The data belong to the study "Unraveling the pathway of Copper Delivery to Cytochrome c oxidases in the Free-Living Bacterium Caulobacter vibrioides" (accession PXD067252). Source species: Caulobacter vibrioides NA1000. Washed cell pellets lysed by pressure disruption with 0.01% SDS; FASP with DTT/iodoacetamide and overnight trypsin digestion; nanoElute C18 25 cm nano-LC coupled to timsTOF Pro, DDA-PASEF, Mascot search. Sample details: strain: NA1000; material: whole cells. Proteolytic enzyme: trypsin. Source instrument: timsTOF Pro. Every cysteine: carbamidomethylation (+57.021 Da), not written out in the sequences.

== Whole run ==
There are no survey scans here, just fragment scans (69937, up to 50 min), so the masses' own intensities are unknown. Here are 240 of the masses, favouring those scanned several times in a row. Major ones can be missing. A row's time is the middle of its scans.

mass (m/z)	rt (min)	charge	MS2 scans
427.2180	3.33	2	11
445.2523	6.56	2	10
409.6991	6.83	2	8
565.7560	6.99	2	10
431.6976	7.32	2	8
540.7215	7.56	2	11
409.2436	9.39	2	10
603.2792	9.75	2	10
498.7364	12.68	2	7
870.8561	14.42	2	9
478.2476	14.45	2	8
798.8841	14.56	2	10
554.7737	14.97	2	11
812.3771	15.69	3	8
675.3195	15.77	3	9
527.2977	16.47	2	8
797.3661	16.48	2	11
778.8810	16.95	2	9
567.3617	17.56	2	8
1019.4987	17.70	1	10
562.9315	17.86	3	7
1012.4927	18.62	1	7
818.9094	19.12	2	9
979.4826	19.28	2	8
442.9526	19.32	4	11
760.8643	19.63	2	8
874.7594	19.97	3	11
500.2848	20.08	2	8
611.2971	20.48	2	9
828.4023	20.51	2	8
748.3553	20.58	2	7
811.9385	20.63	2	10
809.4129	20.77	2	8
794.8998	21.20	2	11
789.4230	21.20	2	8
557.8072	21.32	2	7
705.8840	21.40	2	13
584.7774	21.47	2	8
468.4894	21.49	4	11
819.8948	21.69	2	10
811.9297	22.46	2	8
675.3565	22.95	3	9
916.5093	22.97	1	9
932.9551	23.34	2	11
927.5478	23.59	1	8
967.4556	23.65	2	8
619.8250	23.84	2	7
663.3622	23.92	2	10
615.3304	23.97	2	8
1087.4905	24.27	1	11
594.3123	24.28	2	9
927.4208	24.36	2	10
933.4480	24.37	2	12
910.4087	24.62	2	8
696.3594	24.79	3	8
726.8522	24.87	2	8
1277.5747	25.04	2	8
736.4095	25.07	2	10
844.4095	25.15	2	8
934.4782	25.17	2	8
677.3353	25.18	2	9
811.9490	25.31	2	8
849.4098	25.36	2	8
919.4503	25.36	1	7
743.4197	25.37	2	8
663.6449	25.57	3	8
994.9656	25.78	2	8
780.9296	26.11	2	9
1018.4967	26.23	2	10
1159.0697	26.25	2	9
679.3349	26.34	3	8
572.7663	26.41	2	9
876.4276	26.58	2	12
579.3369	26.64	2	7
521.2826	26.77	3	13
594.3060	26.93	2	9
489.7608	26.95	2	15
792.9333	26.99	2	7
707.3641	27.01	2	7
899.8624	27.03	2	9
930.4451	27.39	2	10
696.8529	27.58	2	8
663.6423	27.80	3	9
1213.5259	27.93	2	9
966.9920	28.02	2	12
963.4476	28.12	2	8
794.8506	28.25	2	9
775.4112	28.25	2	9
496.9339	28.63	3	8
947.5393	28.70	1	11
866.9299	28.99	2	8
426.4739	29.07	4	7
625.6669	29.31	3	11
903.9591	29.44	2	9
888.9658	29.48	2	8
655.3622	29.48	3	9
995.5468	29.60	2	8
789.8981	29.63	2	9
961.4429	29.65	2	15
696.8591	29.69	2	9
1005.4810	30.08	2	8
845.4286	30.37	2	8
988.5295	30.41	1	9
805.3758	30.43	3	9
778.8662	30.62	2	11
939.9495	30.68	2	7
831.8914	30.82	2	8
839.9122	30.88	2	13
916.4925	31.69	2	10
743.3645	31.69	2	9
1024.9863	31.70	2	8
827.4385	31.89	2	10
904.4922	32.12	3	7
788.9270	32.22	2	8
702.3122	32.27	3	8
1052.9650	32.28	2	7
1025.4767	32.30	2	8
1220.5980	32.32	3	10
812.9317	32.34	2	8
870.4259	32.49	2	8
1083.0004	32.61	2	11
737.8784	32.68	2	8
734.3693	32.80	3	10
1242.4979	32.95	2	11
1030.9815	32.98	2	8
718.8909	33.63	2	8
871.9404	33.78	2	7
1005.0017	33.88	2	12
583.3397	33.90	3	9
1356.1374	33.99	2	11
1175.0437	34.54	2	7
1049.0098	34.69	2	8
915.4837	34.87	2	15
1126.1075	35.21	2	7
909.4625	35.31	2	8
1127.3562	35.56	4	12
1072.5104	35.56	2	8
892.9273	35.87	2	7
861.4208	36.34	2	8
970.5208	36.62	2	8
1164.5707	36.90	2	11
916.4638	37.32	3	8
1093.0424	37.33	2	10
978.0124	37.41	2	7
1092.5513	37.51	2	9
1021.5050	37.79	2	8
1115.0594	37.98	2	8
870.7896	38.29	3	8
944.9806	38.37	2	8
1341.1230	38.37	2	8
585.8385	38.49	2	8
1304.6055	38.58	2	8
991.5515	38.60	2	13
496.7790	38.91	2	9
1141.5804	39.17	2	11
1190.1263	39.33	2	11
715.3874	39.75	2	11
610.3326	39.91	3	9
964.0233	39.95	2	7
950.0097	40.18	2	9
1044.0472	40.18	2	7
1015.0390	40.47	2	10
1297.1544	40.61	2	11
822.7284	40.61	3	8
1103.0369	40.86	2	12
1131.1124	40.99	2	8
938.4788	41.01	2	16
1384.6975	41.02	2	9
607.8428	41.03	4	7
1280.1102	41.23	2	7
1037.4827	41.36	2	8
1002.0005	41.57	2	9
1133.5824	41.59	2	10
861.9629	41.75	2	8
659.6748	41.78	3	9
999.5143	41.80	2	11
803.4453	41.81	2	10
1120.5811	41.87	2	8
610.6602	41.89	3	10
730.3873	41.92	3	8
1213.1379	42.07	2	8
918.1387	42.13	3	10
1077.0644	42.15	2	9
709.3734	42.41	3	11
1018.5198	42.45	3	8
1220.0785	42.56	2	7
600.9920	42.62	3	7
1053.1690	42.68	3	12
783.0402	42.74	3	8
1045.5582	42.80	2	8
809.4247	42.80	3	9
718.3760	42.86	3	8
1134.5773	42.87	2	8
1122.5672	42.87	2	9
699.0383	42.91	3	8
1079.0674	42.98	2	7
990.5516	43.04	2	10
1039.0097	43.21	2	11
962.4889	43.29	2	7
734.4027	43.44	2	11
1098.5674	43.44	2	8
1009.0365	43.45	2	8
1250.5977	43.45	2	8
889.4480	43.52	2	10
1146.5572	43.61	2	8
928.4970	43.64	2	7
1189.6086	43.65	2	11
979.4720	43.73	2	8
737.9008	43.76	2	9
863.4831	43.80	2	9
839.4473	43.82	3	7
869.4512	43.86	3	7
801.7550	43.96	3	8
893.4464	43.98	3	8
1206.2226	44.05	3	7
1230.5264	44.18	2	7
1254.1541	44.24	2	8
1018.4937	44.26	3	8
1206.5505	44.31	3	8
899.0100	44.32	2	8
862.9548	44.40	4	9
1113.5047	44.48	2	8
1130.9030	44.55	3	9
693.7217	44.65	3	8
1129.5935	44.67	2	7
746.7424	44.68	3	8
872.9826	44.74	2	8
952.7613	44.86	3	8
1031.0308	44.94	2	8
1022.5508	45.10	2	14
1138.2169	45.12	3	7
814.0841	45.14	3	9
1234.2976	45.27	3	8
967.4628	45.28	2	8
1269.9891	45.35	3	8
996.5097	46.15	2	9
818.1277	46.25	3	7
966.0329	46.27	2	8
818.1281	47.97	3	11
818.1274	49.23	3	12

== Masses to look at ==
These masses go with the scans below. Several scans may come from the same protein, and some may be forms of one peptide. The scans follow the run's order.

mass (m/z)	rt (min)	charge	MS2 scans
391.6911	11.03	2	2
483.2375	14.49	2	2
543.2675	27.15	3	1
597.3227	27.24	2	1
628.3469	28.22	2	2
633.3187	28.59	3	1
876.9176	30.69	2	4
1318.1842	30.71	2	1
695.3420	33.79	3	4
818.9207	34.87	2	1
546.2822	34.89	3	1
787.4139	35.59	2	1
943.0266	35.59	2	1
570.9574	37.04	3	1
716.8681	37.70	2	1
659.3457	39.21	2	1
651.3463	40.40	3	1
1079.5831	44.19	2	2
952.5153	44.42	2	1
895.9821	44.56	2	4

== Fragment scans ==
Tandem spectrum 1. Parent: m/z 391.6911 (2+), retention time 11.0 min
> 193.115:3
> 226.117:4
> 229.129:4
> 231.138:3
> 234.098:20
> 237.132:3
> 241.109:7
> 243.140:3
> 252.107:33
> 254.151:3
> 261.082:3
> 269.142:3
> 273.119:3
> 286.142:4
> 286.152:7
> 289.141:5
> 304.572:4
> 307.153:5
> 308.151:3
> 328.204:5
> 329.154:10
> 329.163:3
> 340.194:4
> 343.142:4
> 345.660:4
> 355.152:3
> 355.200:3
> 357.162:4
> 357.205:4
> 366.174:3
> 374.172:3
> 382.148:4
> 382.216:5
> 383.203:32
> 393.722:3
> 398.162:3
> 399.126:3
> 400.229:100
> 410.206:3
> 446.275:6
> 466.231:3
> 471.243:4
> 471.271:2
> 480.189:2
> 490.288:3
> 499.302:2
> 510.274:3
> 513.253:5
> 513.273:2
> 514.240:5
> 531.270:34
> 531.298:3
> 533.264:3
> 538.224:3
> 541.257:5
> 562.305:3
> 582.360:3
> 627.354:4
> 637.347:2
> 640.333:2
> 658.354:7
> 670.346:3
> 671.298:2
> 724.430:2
Sequence: GGHMPGAR
Est. probability: 85%
What each peak is:
400.229 y4
531.270 y5
252.107 b3
229.129 y2-NH3
286.152 y3-NH3
383.203 y4-NH3
514.240 y5-NH3
234.098 b3-H2O
226.117 int PGA
357.162 int MPGA

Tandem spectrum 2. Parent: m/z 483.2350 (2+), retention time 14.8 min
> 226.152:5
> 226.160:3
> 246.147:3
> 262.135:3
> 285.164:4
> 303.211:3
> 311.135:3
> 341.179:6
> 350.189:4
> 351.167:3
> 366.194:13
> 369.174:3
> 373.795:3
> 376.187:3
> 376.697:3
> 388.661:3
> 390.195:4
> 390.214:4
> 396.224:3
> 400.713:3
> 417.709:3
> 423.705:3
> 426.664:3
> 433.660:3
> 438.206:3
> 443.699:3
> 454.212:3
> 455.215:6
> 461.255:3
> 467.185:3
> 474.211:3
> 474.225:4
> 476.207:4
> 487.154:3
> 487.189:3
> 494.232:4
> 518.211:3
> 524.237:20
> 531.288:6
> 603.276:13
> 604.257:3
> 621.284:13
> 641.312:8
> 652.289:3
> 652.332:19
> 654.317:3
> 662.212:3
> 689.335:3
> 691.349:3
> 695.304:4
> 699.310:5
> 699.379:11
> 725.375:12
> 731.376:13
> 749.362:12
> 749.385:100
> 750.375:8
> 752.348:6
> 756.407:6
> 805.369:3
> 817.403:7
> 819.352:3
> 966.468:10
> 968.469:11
Sequence: TDPKDFDK
Est. probability: 95%
What each peak is:
524.237 y4
652.332 y5
749.385 y6
819.352 b7
731.376 y6-H2O
366.194 y6-H2O++
423.705 y7-H2O++
474.225 parent-H2O++
603.276 int PKDFD

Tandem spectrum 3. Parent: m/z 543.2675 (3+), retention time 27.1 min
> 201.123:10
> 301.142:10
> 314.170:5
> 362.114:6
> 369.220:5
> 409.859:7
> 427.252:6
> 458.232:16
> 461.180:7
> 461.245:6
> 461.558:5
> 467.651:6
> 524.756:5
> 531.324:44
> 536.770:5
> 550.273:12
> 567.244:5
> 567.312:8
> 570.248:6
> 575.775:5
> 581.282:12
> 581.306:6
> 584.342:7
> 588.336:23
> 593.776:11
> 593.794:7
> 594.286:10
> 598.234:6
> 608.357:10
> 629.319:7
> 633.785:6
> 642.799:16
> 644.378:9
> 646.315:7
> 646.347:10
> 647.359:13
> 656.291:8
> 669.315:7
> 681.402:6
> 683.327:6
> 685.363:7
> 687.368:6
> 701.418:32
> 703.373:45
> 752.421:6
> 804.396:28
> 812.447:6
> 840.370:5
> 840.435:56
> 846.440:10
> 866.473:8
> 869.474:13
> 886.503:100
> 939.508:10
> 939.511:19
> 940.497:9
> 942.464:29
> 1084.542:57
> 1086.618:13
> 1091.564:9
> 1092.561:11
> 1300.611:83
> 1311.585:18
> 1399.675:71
Sequence: DLVNSCVHGDATLAR
Est. probability: 99%
What each peak is:
531.324 y5
646.347 y6
703.373 y7
840.435 y8
939.508 y9
550.273 y10++
593.794 y11++
1300.611 y12
1399.675 y13
629.319 y6-NH3
685.363 y7-H2O
461.245 y9-H2O++
201.123 a2
362.114 int NSC
461.180 int VNSC

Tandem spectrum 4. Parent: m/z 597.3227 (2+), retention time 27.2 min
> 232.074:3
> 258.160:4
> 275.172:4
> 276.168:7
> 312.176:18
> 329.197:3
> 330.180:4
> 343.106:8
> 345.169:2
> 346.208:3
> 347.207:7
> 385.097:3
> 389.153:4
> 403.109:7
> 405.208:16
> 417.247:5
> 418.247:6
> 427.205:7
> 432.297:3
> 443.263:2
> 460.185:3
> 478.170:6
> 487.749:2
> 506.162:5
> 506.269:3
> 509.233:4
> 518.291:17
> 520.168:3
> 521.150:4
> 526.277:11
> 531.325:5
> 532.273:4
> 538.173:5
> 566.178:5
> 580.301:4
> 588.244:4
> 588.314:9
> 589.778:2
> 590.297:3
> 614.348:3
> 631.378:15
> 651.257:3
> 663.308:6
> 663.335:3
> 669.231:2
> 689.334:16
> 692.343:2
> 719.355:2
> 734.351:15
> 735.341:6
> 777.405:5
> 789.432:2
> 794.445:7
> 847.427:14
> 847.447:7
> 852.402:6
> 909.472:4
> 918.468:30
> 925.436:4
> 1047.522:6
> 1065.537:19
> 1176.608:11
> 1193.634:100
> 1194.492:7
Sequence: KFAIAMDAAQK
Est. probability: 99%
What each peak is:
275.172 y2
346.208 y3
417.247 y4
532.273 y5
663.308 y6
734.351 y7
847.427 y8
918.468 y9
1065.537 y10
276.168 b2
347.207 b3
531.325 b5
777.405 b7
1047.522 b10
258.160 b2-H2O
329.197 b3-H2O
330.180 b3-NH3
443.263 b4-NH3
588.314 parent-H2O++
1193.634 parent

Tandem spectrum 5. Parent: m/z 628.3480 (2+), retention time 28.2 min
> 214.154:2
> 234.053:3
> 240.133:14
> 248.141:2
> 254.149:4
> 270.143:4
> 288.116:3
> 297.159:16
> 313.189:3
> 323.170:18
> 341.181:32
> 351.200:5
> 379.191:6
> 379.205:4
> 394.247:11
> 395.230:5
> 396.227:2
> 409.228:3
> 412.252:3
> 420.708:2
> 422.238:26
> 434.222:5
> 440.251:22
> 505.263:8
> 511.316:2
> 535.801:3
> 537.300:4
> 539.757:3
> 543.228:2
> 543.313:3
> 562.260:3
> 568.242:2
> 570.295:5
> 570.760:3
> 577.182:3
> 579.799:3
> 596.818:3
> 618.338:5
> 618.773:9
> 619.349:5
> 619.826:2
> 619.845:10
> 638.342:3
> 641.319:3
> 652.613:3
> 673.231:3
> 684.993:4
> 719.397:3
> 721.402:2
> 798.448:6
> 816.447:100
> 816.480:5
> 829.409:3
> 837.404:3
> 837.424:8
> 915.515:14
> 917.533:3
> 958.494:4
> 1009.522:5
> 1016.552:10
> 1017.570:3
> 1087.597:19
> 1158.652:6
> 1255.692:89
Sequence: PAATVPTLAGETK
Est. probability: 99%
What each peak is:
434.222 y4
505.263 y5
618.338 y6
719.397 y7
816.447 y8
915.515 y9
1016.552 y10
1087.597 y11
1158.652 y12
240.133 b3
341.181 b4
440.251 b5
537.300 b6
638.342 b7
351.200 y7-H2O++
798.448 y8-H2O
323.170 b4-H2O
422.238 b5-H2O
313.189 a4
412.252 a5
619.349 parent-H2O++
619.826 parent-NH3++
1255.692 parent
288.116 int GET

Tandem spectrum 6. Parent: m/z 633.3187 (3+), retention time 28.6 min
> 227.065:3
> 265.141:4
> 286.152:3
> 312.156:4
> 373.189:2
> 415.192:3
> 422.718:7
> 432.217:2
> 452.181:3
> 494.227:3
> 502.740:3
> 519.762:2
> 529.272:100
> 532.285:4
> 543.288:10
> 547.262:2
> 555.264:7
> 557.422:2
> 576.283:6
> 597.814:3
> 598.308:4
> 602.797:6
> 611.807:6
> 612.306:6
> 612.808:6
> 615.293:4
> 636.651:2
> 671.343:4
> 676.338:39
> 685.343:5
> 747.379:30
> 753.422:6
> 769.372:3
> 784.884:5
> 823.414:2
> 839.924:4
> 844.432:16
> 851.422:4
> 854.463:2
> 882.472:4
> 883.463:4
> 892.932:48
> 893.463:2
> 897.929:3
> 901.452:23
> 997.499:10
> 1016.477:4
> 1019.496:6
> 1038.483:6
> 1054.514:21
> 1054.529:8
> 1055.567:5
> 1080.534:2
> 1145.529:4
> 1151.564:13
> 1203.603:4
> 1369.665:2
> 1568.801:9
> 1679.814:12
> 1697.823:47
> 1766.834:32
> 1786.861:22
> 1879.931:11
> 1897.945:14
Sequence: ISEGRPIEDGPAFPQER
Est. probability: 99%
What each peak is:
432.217 y3
529.272 y4
265.141 y4++
676.338 y5
747.379 y6
844.432 y7
422.718 y7++
901.452 y8
1016.477 y9
1145.529 y10
1568.801 y14
784.884 y14++
1697.823 y15
892.932 y16++
543.288 b5
753.422 b7
882.472 b8
997.499 b9
1054.514 b10
1151.564 b11
576.283 b11++
611.807 b12++
1369.665 b13
685.343 b13++
286.152 y2-H2O
415.192 y3-NH3
1679.814 y15-H2O
1766.834 y16-H2O
312.156 b3-H2O
602.797 b12-H2O++
1897.945 parent
373.189 int FPQ
612.306 b12++ M+1
612.808 b12++ M+2

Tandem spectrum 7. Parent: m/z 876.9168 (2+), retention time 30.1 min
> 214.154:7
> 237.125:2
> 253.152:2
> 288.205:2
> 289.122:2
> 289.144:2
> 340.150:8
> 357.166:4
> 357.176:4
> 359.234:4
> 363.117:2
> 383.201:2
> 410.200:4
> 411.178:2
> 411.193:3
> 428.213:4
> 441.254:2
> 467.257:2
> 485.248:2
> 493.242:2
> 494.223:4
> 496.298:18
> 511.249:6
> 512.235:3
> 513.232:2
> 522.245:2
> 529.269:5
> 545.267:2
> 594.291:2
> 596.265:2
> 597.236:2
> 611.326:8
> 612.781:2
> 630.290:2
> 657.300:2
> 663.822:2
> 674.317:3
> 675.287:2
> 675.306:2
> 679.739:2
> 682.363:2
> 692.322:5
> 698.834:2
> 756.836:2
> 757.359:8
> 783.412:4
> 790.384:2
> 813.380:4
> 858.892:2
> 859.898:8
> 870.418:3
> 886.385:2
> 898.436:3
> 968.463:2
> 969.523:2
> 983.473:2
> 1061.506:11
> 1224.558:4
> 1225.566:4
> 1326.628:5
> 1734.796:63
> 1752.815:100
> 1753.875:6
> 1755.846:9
Sequence: QLDATYYDTADHALR
Est. probability: 99%
What each peak is:
288.205 y2
359.234 y3
496.298 y4
611.326 y5
682.363 y6
783.412 y7
898.436 y8
1061.506 y9
1224.558 y10
612.781 y10++
698.834 y12++
357.176 b3
428.213 b4
529.269 b5
692.322 b6
594.291 y5-NH3
383.201 y7-H2O++
522.245 y9-H2O++
340.150 b3-NH3
410.200 b4-H2O
411.193 b4-NH3
511.249 b5-H2O
512.235 b5-NH3
674.317 b6-H2O
675.306 b6-NH3
214.154 a2
1752.815 parent
1225.566 y10 M+1

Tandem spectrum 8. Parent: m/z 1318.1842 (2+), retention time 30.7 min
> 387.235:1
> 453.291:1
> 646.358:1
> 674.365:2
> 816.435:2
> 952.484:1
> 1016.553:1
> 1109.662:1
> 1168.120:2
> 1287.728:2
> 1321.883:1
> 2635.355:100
Sequence: GAATPAEQAATPDAKPAATVPTLAGETK
Est. probability: 60%
What each peak is:
816.435 y8
1016.553 y10
1168.120 y24++
2635.355 parent

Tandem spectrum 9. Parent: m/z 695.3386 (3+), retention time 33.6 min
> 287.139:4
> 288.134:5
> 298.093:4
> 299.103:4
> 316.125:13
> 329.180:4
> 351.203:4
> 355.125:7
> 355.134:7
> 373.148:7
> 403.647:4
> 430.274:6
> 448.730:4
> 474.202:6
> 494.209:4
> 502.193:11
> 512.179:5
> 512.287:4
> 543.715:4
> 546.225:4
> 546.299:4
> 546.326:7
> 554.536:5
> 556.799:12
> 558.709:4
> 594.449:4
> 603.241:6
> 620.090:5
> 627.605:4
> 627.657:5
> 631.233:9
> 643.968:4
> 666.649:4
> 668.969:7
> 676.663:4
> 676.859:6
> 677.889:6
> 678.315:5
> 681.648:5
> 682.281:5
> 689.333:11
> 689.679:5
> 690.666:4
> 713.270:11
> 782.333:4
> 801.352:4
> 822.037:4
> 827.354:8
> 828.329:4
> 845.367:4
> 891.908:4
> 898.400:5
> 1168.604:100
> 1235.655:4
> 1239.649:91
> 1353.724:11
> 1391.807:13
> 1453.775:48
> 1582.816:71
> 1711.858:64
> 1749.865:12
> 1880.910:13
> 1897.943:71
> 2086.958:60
Sequence: GEWEETIAGPTPDRDALAR
Est. probability: 99%
What each peak is:
430.274 y4
351.203 y6++
1168.604 y11
1239.649 y12
676.859 y13++
1453.775 y14
1582.816 y15
1711.858 y16
1897.943 y17
373.148 b3
502.193 b4
631.233 b5
845.367 b7
448.730 y8-NH3++
1880.910 y17-NH3
355.134 b3-H2O
827.354 b7-H2O
898.400 b8-H2O
603.241 a5
689.333 parent-H2O+++

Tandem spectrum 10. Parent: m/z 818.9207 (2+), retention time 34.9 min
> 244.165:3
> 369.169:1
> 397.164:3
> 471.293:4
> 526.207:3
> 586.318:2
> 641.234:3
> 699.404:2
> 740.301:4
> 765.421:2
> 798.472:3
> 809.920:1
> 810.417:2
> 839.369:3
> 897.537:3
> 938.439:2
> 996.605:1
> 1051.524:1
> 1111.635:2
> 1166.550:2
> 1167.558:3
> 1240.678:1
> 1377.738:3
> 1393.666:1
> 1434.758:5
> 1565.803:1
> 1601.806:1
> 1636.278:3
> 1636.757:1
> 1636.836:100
Sequence: AMGHEDVVVLDGGLPK
Est. probability: 99%
What each peak is:
244.165 y2
471.293 y5
586.318 y6
699.404 y7
798.472 y8
897.537 y9
996.605 y10
1111.635 y11
1240.678 y12
1377.738 y13
1434.758 y14
1565.803 y15
397.164 b4
526.207 b5
641.234 b6
740.301 b7
839.369 b8
938.439 b9
1051.524 b10
1166.550 b11
1393.666 b14
369.169 a4
809.920 parent-H2O++
810.417 parent-NH3++
1636.836 parent
1167.558 b11 M+1

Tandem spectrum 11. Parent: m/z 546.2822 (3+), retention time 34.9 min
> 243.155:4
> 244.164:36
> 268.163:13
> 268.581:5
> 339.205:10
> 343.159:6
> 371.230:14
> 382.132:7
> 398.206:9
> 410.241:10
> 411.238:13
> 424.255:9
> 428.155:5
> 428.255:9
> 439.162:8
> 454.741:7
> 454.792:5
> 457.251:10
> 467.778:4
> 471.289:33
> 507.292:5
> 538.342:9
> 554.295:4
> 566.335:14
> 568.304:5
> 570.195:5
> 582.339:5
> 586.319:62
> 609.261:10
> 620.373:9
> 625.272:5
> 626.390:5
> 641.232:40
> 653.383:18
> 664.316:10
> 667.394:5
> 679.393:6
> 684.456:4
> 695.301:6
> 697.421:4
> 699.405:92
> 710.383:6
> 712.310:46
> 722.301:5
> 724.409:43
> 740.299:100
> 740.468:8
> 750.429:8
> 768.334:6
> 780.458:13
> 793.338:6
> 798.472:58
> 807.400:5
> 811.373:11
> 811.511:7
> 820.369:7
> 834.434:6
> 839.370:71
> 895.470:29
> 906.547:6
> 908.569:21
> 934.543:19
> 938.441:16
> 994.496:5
The same neutral mass as scan 10, in a different charge state and at about the same time. Shared peaks include that scan's b7, b8, b9, y2, y5, y6, y7 and y8.
Sequence: AMGHEDVVVLDGGLPK
Est. probability: 90%
What each peak is:
244.164 y2
471.289 y5
586.319 y6
699.405 y7
798.472 y8
641.232 b6
740.299 b7
839.370 b8
938.441 b9
568.304 y6-H2O
780.458 y8-H2O
722.301 b7-H2O
712.310 a7
811.373 a8
268.163 int GLP
343.159 int LDGG
382.132 int HED

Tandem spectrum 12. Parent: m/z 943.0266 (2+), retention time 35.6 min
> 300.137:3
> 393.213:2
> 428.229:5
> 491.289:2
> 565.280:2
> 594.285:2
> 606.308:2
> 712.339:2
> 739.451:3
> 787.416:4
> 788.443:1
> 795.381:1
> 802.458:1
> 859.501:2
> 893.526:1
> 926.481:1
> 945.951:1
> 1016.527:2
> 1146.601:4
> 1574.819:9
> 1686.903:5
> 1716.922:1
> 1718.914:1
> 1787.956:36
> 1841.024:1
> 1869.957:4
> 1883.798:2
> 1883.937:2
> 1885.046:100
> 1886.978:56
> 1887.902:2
Sequence: VVIPAMKPGATLTDVGSTK
Est. probability: 90%
What each peak is:
606.308 y6
1146.601 y12
787.416 y16++
1686.903 y17
739.451 b7
893.526 b9
1885.046 parent

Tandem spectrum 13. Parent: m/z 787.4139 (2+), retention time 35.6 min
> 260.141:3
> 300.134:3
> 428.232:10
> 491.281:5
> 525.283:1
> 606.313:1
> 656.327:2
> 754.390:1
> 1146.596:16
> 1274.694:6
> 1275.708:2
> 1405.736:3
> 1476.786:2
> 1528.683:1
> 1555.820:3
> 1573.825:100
Against scan 12, the neutral mass is about 311.23 Da lighter. Shared peaks include scan 12's y6 and y12. Shifted by that mass: scan 12's b7 to 428.232 (b4 here).
Sequence: PAMKPGATLTDVGSTK
Est. probability: 99%
What each peak is:
491.281 y5
606.313 y6
1146.596 y12
1274.694 y13
1405.736 y14
1476.786 y15
300.134 b3
428.232 b4
525.283 b5
754.390 b8
1573.825 parent
1275.708 y13 M+1

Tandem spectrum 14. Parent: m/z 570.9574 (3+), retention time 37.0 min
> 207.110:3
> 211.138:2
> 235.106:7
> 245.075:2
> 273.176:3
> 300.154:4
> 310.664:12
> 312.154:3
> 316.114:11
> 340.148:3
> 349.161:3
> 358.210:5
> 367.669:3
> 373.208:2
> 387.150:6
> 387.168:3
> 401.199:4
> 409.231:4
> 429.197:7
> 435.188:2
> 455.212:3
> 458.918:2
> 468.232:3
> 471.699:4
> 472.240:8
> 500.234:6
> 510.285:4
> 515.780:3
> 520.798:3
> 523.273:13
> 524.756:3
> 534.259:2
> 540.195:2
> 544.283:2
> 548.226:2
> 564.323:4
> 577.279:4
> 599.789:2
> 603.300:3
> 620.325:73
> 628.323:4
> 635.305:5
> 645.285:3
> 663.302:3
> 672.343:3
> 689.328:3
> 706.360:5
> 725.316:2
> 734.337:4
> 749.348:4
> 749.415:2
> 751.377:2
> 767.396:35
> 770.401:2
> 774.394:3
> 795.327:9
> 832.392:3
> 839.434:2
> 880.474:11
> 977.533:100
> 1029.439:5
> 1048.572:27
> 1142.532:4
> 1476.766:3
Sequence: YAAEDLAPLFPNHPR
Est. probability: 99%
What each peak is:
409.231 y3
523.273 y4
620.325 y5
310.664 y5++
767.396 y6
880.474 y7
977.533 y8
1048.572 y9
1476.766 y13
774.394 y14++
235.106 b2
435.188 b4
663.302 b6
734.337 b7
603.300 y5-NH3
645.285 b6-H2O
207.110 a2
635.305 a6
245.075 int ED
300.154 int DLA
316.114 int AED
349.161 int PNH
358.210 int PLF
387.150 int AAED
429.197 int AEDL

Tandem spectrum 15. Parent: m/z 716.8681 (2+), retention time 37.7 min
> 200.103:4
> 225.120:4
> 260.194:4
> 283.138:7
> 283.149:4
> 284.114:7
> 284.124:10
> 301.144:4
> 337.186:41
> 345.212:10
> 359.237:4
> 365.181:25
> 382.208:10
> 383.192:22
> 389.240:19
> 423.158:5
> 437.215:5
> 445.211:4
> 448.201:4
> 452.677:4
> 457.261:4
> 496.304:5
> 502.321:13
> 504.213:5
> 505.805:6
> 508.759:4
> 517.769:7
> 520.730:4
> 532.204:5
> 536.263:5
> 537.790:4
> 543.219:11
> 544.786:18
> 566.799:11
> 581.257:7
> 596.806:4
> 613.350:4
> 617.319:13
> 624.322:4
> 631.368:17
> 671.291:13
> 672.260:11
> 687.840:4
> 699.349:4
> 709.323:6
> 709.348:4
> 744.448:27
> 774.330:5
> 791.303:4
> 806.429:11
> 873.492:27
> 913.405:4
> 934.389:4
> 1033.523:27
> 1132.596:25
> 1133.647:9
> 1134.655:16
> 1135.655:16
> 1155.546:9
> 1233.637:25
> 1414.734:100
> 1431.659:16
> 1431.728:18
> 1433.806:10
Sequence: QATVCELELELK
Est. probability: 99%
What each peak is:
260.194 y2
389.240 y3
502.321 y4
631.368 y5
744.448 y6
873.492 y7
1033.523 y8
1132.596 y9
566.799 y9++
1233.637 y10
617.319 y10++
200.103 b2
613.350 y5-H2O
508.759 y8-NH3++
283.138 b3-H2O
284.124 b3-NH3
382.208 b4-H2O
383.192 b4-NH3
543.219 b5-NH3
671.291 b6-H2O
672.260 b6-NH3
913.405 b8-H2O
1155.546 b10-H2O
532.204 int CELE

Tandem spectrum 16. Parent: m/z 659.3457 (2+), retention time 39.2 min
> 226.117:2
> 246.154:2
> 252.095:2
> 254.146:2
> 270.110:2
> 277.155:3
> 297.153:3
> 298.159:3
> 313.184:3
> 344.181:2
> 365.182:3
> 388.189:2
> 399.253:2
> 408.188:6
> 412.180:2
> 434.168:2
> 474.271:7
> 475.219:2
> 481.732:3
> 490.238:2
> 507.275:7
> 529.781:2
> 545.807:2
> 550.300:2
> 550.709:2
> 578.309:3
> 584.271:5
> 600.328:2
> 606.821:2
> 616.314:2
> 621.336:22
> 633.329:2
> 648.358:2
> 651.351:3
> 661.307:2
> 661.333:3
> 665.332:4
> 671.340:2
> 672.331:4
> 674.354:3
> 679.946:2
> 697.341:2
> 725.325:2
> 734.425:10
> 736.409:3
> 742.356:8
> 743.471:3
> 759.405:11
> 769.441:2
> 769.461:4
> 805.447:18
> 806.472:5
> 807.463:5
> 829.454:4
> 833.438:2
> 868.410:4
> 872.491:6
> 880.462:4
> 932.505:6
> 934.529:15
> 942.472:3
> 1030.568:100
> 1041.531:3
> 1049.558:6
Sequence: TGEPQALFDLAR
Est. probability: 99%
What each peak is:
246.154 y2
474.271 y4
621.336 y5
734.425 y6
805.447 y7
1030.568 y9
584.271 b6
697.341 b7
507.275 y9-NH3++
270.110 b3-H2O
226.117 int PQ
297.153 int PQA
412.180 int GEPQ
672.331 int PQALFD

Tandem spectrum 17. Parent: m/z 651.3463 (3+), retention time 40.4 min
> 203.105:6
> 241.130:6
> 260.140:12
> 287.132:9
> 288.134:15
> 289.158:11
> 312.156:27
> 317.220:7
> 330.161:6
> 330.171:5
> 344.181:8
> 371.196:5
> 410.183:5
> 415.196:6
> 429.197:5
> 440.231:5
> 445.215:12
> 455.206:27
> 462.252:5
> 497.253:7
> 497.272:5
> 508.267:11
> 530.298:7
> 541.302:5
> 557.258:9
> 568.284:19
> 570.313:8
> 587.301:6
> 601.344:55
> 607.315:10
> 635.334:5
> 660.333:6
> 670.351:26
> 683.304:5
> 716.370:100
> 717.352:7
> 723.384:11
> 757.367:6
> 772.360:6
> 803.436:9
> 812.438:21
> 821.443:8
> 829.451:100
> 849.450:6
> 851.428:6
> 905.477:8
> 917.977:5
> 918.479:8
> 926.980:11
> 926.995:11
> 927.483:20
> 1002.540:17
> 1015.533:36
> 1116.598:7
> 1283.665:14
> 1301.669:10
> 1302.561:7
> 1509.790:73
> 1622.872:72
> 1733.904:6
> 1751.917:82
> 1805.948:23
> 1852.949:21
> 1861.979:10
Sequence: VTELGIAEHVTGDIAEAVK
Est. probability: 99%
What each peak is:
317.220 y3
1002.540 y10
570.313 y11++
670.351 y13++
1509.790 y15
1622.872 y16
1751.917 y17
1852.949 y18
926.980 y18++
330.161 b3
1805.948 b18
803.436 y16-NH3++
1733.904 y17-H2O
917.977 y18-H2O++
918.479 y18-NH3++
312.156 b3-H2O
344.181 int TEL
429.197 int DIAE
927.483 y18++ M+1

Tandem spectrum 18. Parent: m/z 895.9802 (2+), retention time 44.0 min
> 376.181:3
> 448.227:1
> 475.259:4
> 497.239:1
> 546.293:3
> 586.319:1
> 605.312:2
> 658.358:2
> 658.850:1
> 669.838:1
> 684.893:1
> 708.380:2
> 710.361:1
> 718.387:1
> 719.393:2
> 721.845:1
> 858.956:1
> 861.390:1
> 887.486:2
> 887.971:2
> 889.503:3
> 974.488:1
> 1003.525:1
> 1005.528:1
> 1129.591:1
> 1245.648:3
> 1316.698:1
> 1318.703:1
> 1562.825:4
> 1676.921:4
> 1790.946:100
Sequence: DIFVANKDAVLEMLGR
Est. probability: 99%
What each peak is:
605.312 y5
718.387 y6
1003.525 y9
1245.648 y11
1316.698 y12
658.850 y12++
708.380 y13++
1562.825 y14
376.181 b3
475.259 b4
546.293 b5
974.488 b9
658.358 b12++
1790.946 parent

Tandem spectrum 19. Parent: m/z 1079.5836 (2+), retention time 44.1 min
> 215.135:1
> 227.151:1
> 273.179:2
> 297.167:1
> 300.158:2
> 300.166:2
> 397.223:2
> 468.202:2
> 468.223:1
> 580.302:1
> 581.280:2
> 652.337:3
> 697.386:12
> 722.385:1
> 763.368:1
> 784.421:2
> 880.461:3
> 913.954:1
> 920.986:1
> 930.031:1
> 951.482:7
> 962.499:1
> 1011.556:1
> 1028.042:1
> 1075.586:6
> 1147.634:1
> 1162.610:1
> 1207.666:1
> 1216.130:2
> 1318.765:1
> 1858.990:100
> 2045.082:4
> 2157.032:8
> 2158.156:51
Sequence: LWPPTGDLAPVNISPPLGEGK
Est. probability: 90%
What each peak is:
697.386 y7
784.421 y8
1011.556 y10
1207.666 y12
1858.990 y19
2045.082 y20
300.166 b2
397.223 b3
652.337 b6
880.461 b8
951.482 b9
1147.634 b11
920.986 y19-H2O++
2158.156 parent

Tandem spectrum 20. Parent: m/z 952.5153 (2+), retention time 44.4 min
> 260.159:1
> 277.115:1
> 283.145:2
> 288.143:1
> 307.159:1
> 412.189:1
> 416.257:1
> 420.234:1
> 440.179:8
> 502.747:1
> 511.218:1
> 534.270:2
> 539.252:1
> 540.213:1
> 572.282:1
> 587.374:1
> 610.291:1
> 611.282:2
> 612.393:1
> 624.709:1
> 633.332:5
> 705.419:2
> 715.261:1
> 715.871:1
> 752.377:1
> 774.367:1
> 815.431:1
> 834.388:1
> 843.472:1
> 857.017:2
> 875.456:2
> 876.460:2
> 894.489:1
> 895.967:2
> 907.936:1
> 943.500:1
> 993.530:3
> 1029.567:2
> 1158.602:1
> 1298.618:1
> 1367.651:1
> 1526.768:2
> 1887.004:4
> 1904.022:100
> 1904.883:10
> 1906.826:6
Sequence: IPAHDVLESVEGALGQIR
Est. probability: 90%
What each peak is:
416.257 y3
843.472 y8
1029.567 y10
1158.602 y11
895.967 y17++
534.270 b5
633.332 b6
875.456 b8
943.500 parent-H2O++
1904.022 parent
876.460 b8 M+1

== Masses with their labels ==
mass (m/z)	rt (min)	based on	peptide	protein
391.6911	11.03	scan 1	GGHMPGAR	3-mercaptopyruvate sulfurtransferase (A0A0H3C879)
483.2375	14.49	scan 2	TDPKDFDK	Outer membrane protein (A0A0H3CFM0)
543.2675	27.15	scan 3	DLVNSCVHGDATLAR	Triphosphate tunnel metalloenzyme family protein (A0A0H3CDM4)
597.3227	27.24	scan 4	KFAIAMDAAQK	Outer membrane protein (A0A0H3CFM0)
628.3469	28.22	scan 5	PAATVPTLAGETK	Outer membrane protein (A0A0H3CFM0)
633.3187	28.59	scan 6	ISEGRPIEDGPAFPQER	3-mercaptopyruvate sulfurtransferase (A0A0H3C879)
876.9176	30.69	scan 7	QLDATYYDTADHALR	Triphosphate tunnel metalloenzyme family protein (A0A0H3CDM4)
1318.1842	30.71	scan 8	GAATPAEQAATPDAKPAATVPTLAGETK (uncertain)	Outer membrane protein (A0A0H3CFM0), if the peptide is right
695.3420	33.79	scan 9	GEWEETIAGPTPDRDALAR	Triphosphate tunnel metalloenzyme family protein (A0A0H3CDM4)
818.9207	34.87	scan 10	AMGHEDVVVLDGGLPK	3-mercaptopyruvate sulfurtransferase (A0A0H3C879)
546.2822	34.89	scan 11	AMGHEDVVVLDGGLPK	3-mercaptopyruvate sulfurtransferase (A0A0H3C879)
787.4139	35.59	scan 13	PAMKPGATLTDVGSTK	prephenate dehydrogenase (A0A0H3CA35)
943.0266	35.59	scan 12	VVIPAMKPGATLTDVGSTK	prephenate dehydrogenase (A0A0H3CA35)
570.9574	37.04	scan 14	YAAEDLAPLFPNHPR	Triphosphate tunnel metalloenzyme family protein (A0A0H3CDM4)
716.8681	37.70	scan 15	QATVCELELELK	Triphosphate tunnel metalloenzyme family protein (A0A0H3CDM4)
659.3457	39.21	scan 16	TGEPQALFDLAR	Triphosphate tunnel metalloenzyme family protein (A0A0H3CDM4)
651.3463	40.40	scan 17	VTELGIAEHVTGDIAEAVK	prephenate dehydrogenase (A0A0H3CA35)
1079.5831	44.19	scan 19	LWPPTGDLAPVNISPPLGEGK	Very short patch repair (Vsr) endonuclease (A0A0H3CDB8)
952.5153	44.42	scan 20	IPAHDVLESVEGALGQIR	Very short patch repair (Vsr) endonuclease (A0A0H3CDB8)
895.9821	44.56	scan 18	DIFVANKDAVLEMLGR	prephenate dehydrogenase (A0A0H3CA35)

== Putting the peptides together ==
- Scans 1, 6, 10 and 11: 3 peptides of 3-mercaptopyruvate sulfurtransferase (CCNA_01492, A0A0H3C879). These scans cover residues 111-126, 128-144 and 194-201 of its 285 residues.
- Scans 2, 4 and 5: 3 peptides of Outer membrane protein (CCNA_03678, A0A0H3CFM0). These scans cover residues 44-56, 89-99 and 136-143 of its 208 residues. Scan 8 may belong here too.
- Scans 3, 7, 9, 14, 15 and 16: 6 peptides of Triphosphate tunnel metalloenzyme family protein (CCNA_03637, A0A0H3CDM4). These scans cover residues 49-63, 94-112, 161-184, 422-436 and 463-477 of its 509 residues.
- Scans 12, 13, 17 and 18: 4 peptides of prephenate dehydrogenase (CCNA_02307, A0A0H3CA35). These scans cover residues 49-67, 87-105 and 244-259 of its 312 residues.
- Scans 19 and 20: 2 peptides of Very short patch repair (Vsr) endonuclease (CCNA_02876, A0A0H3CDB8). These scans cover residues 94-111 and 119-139 of its 146 residues.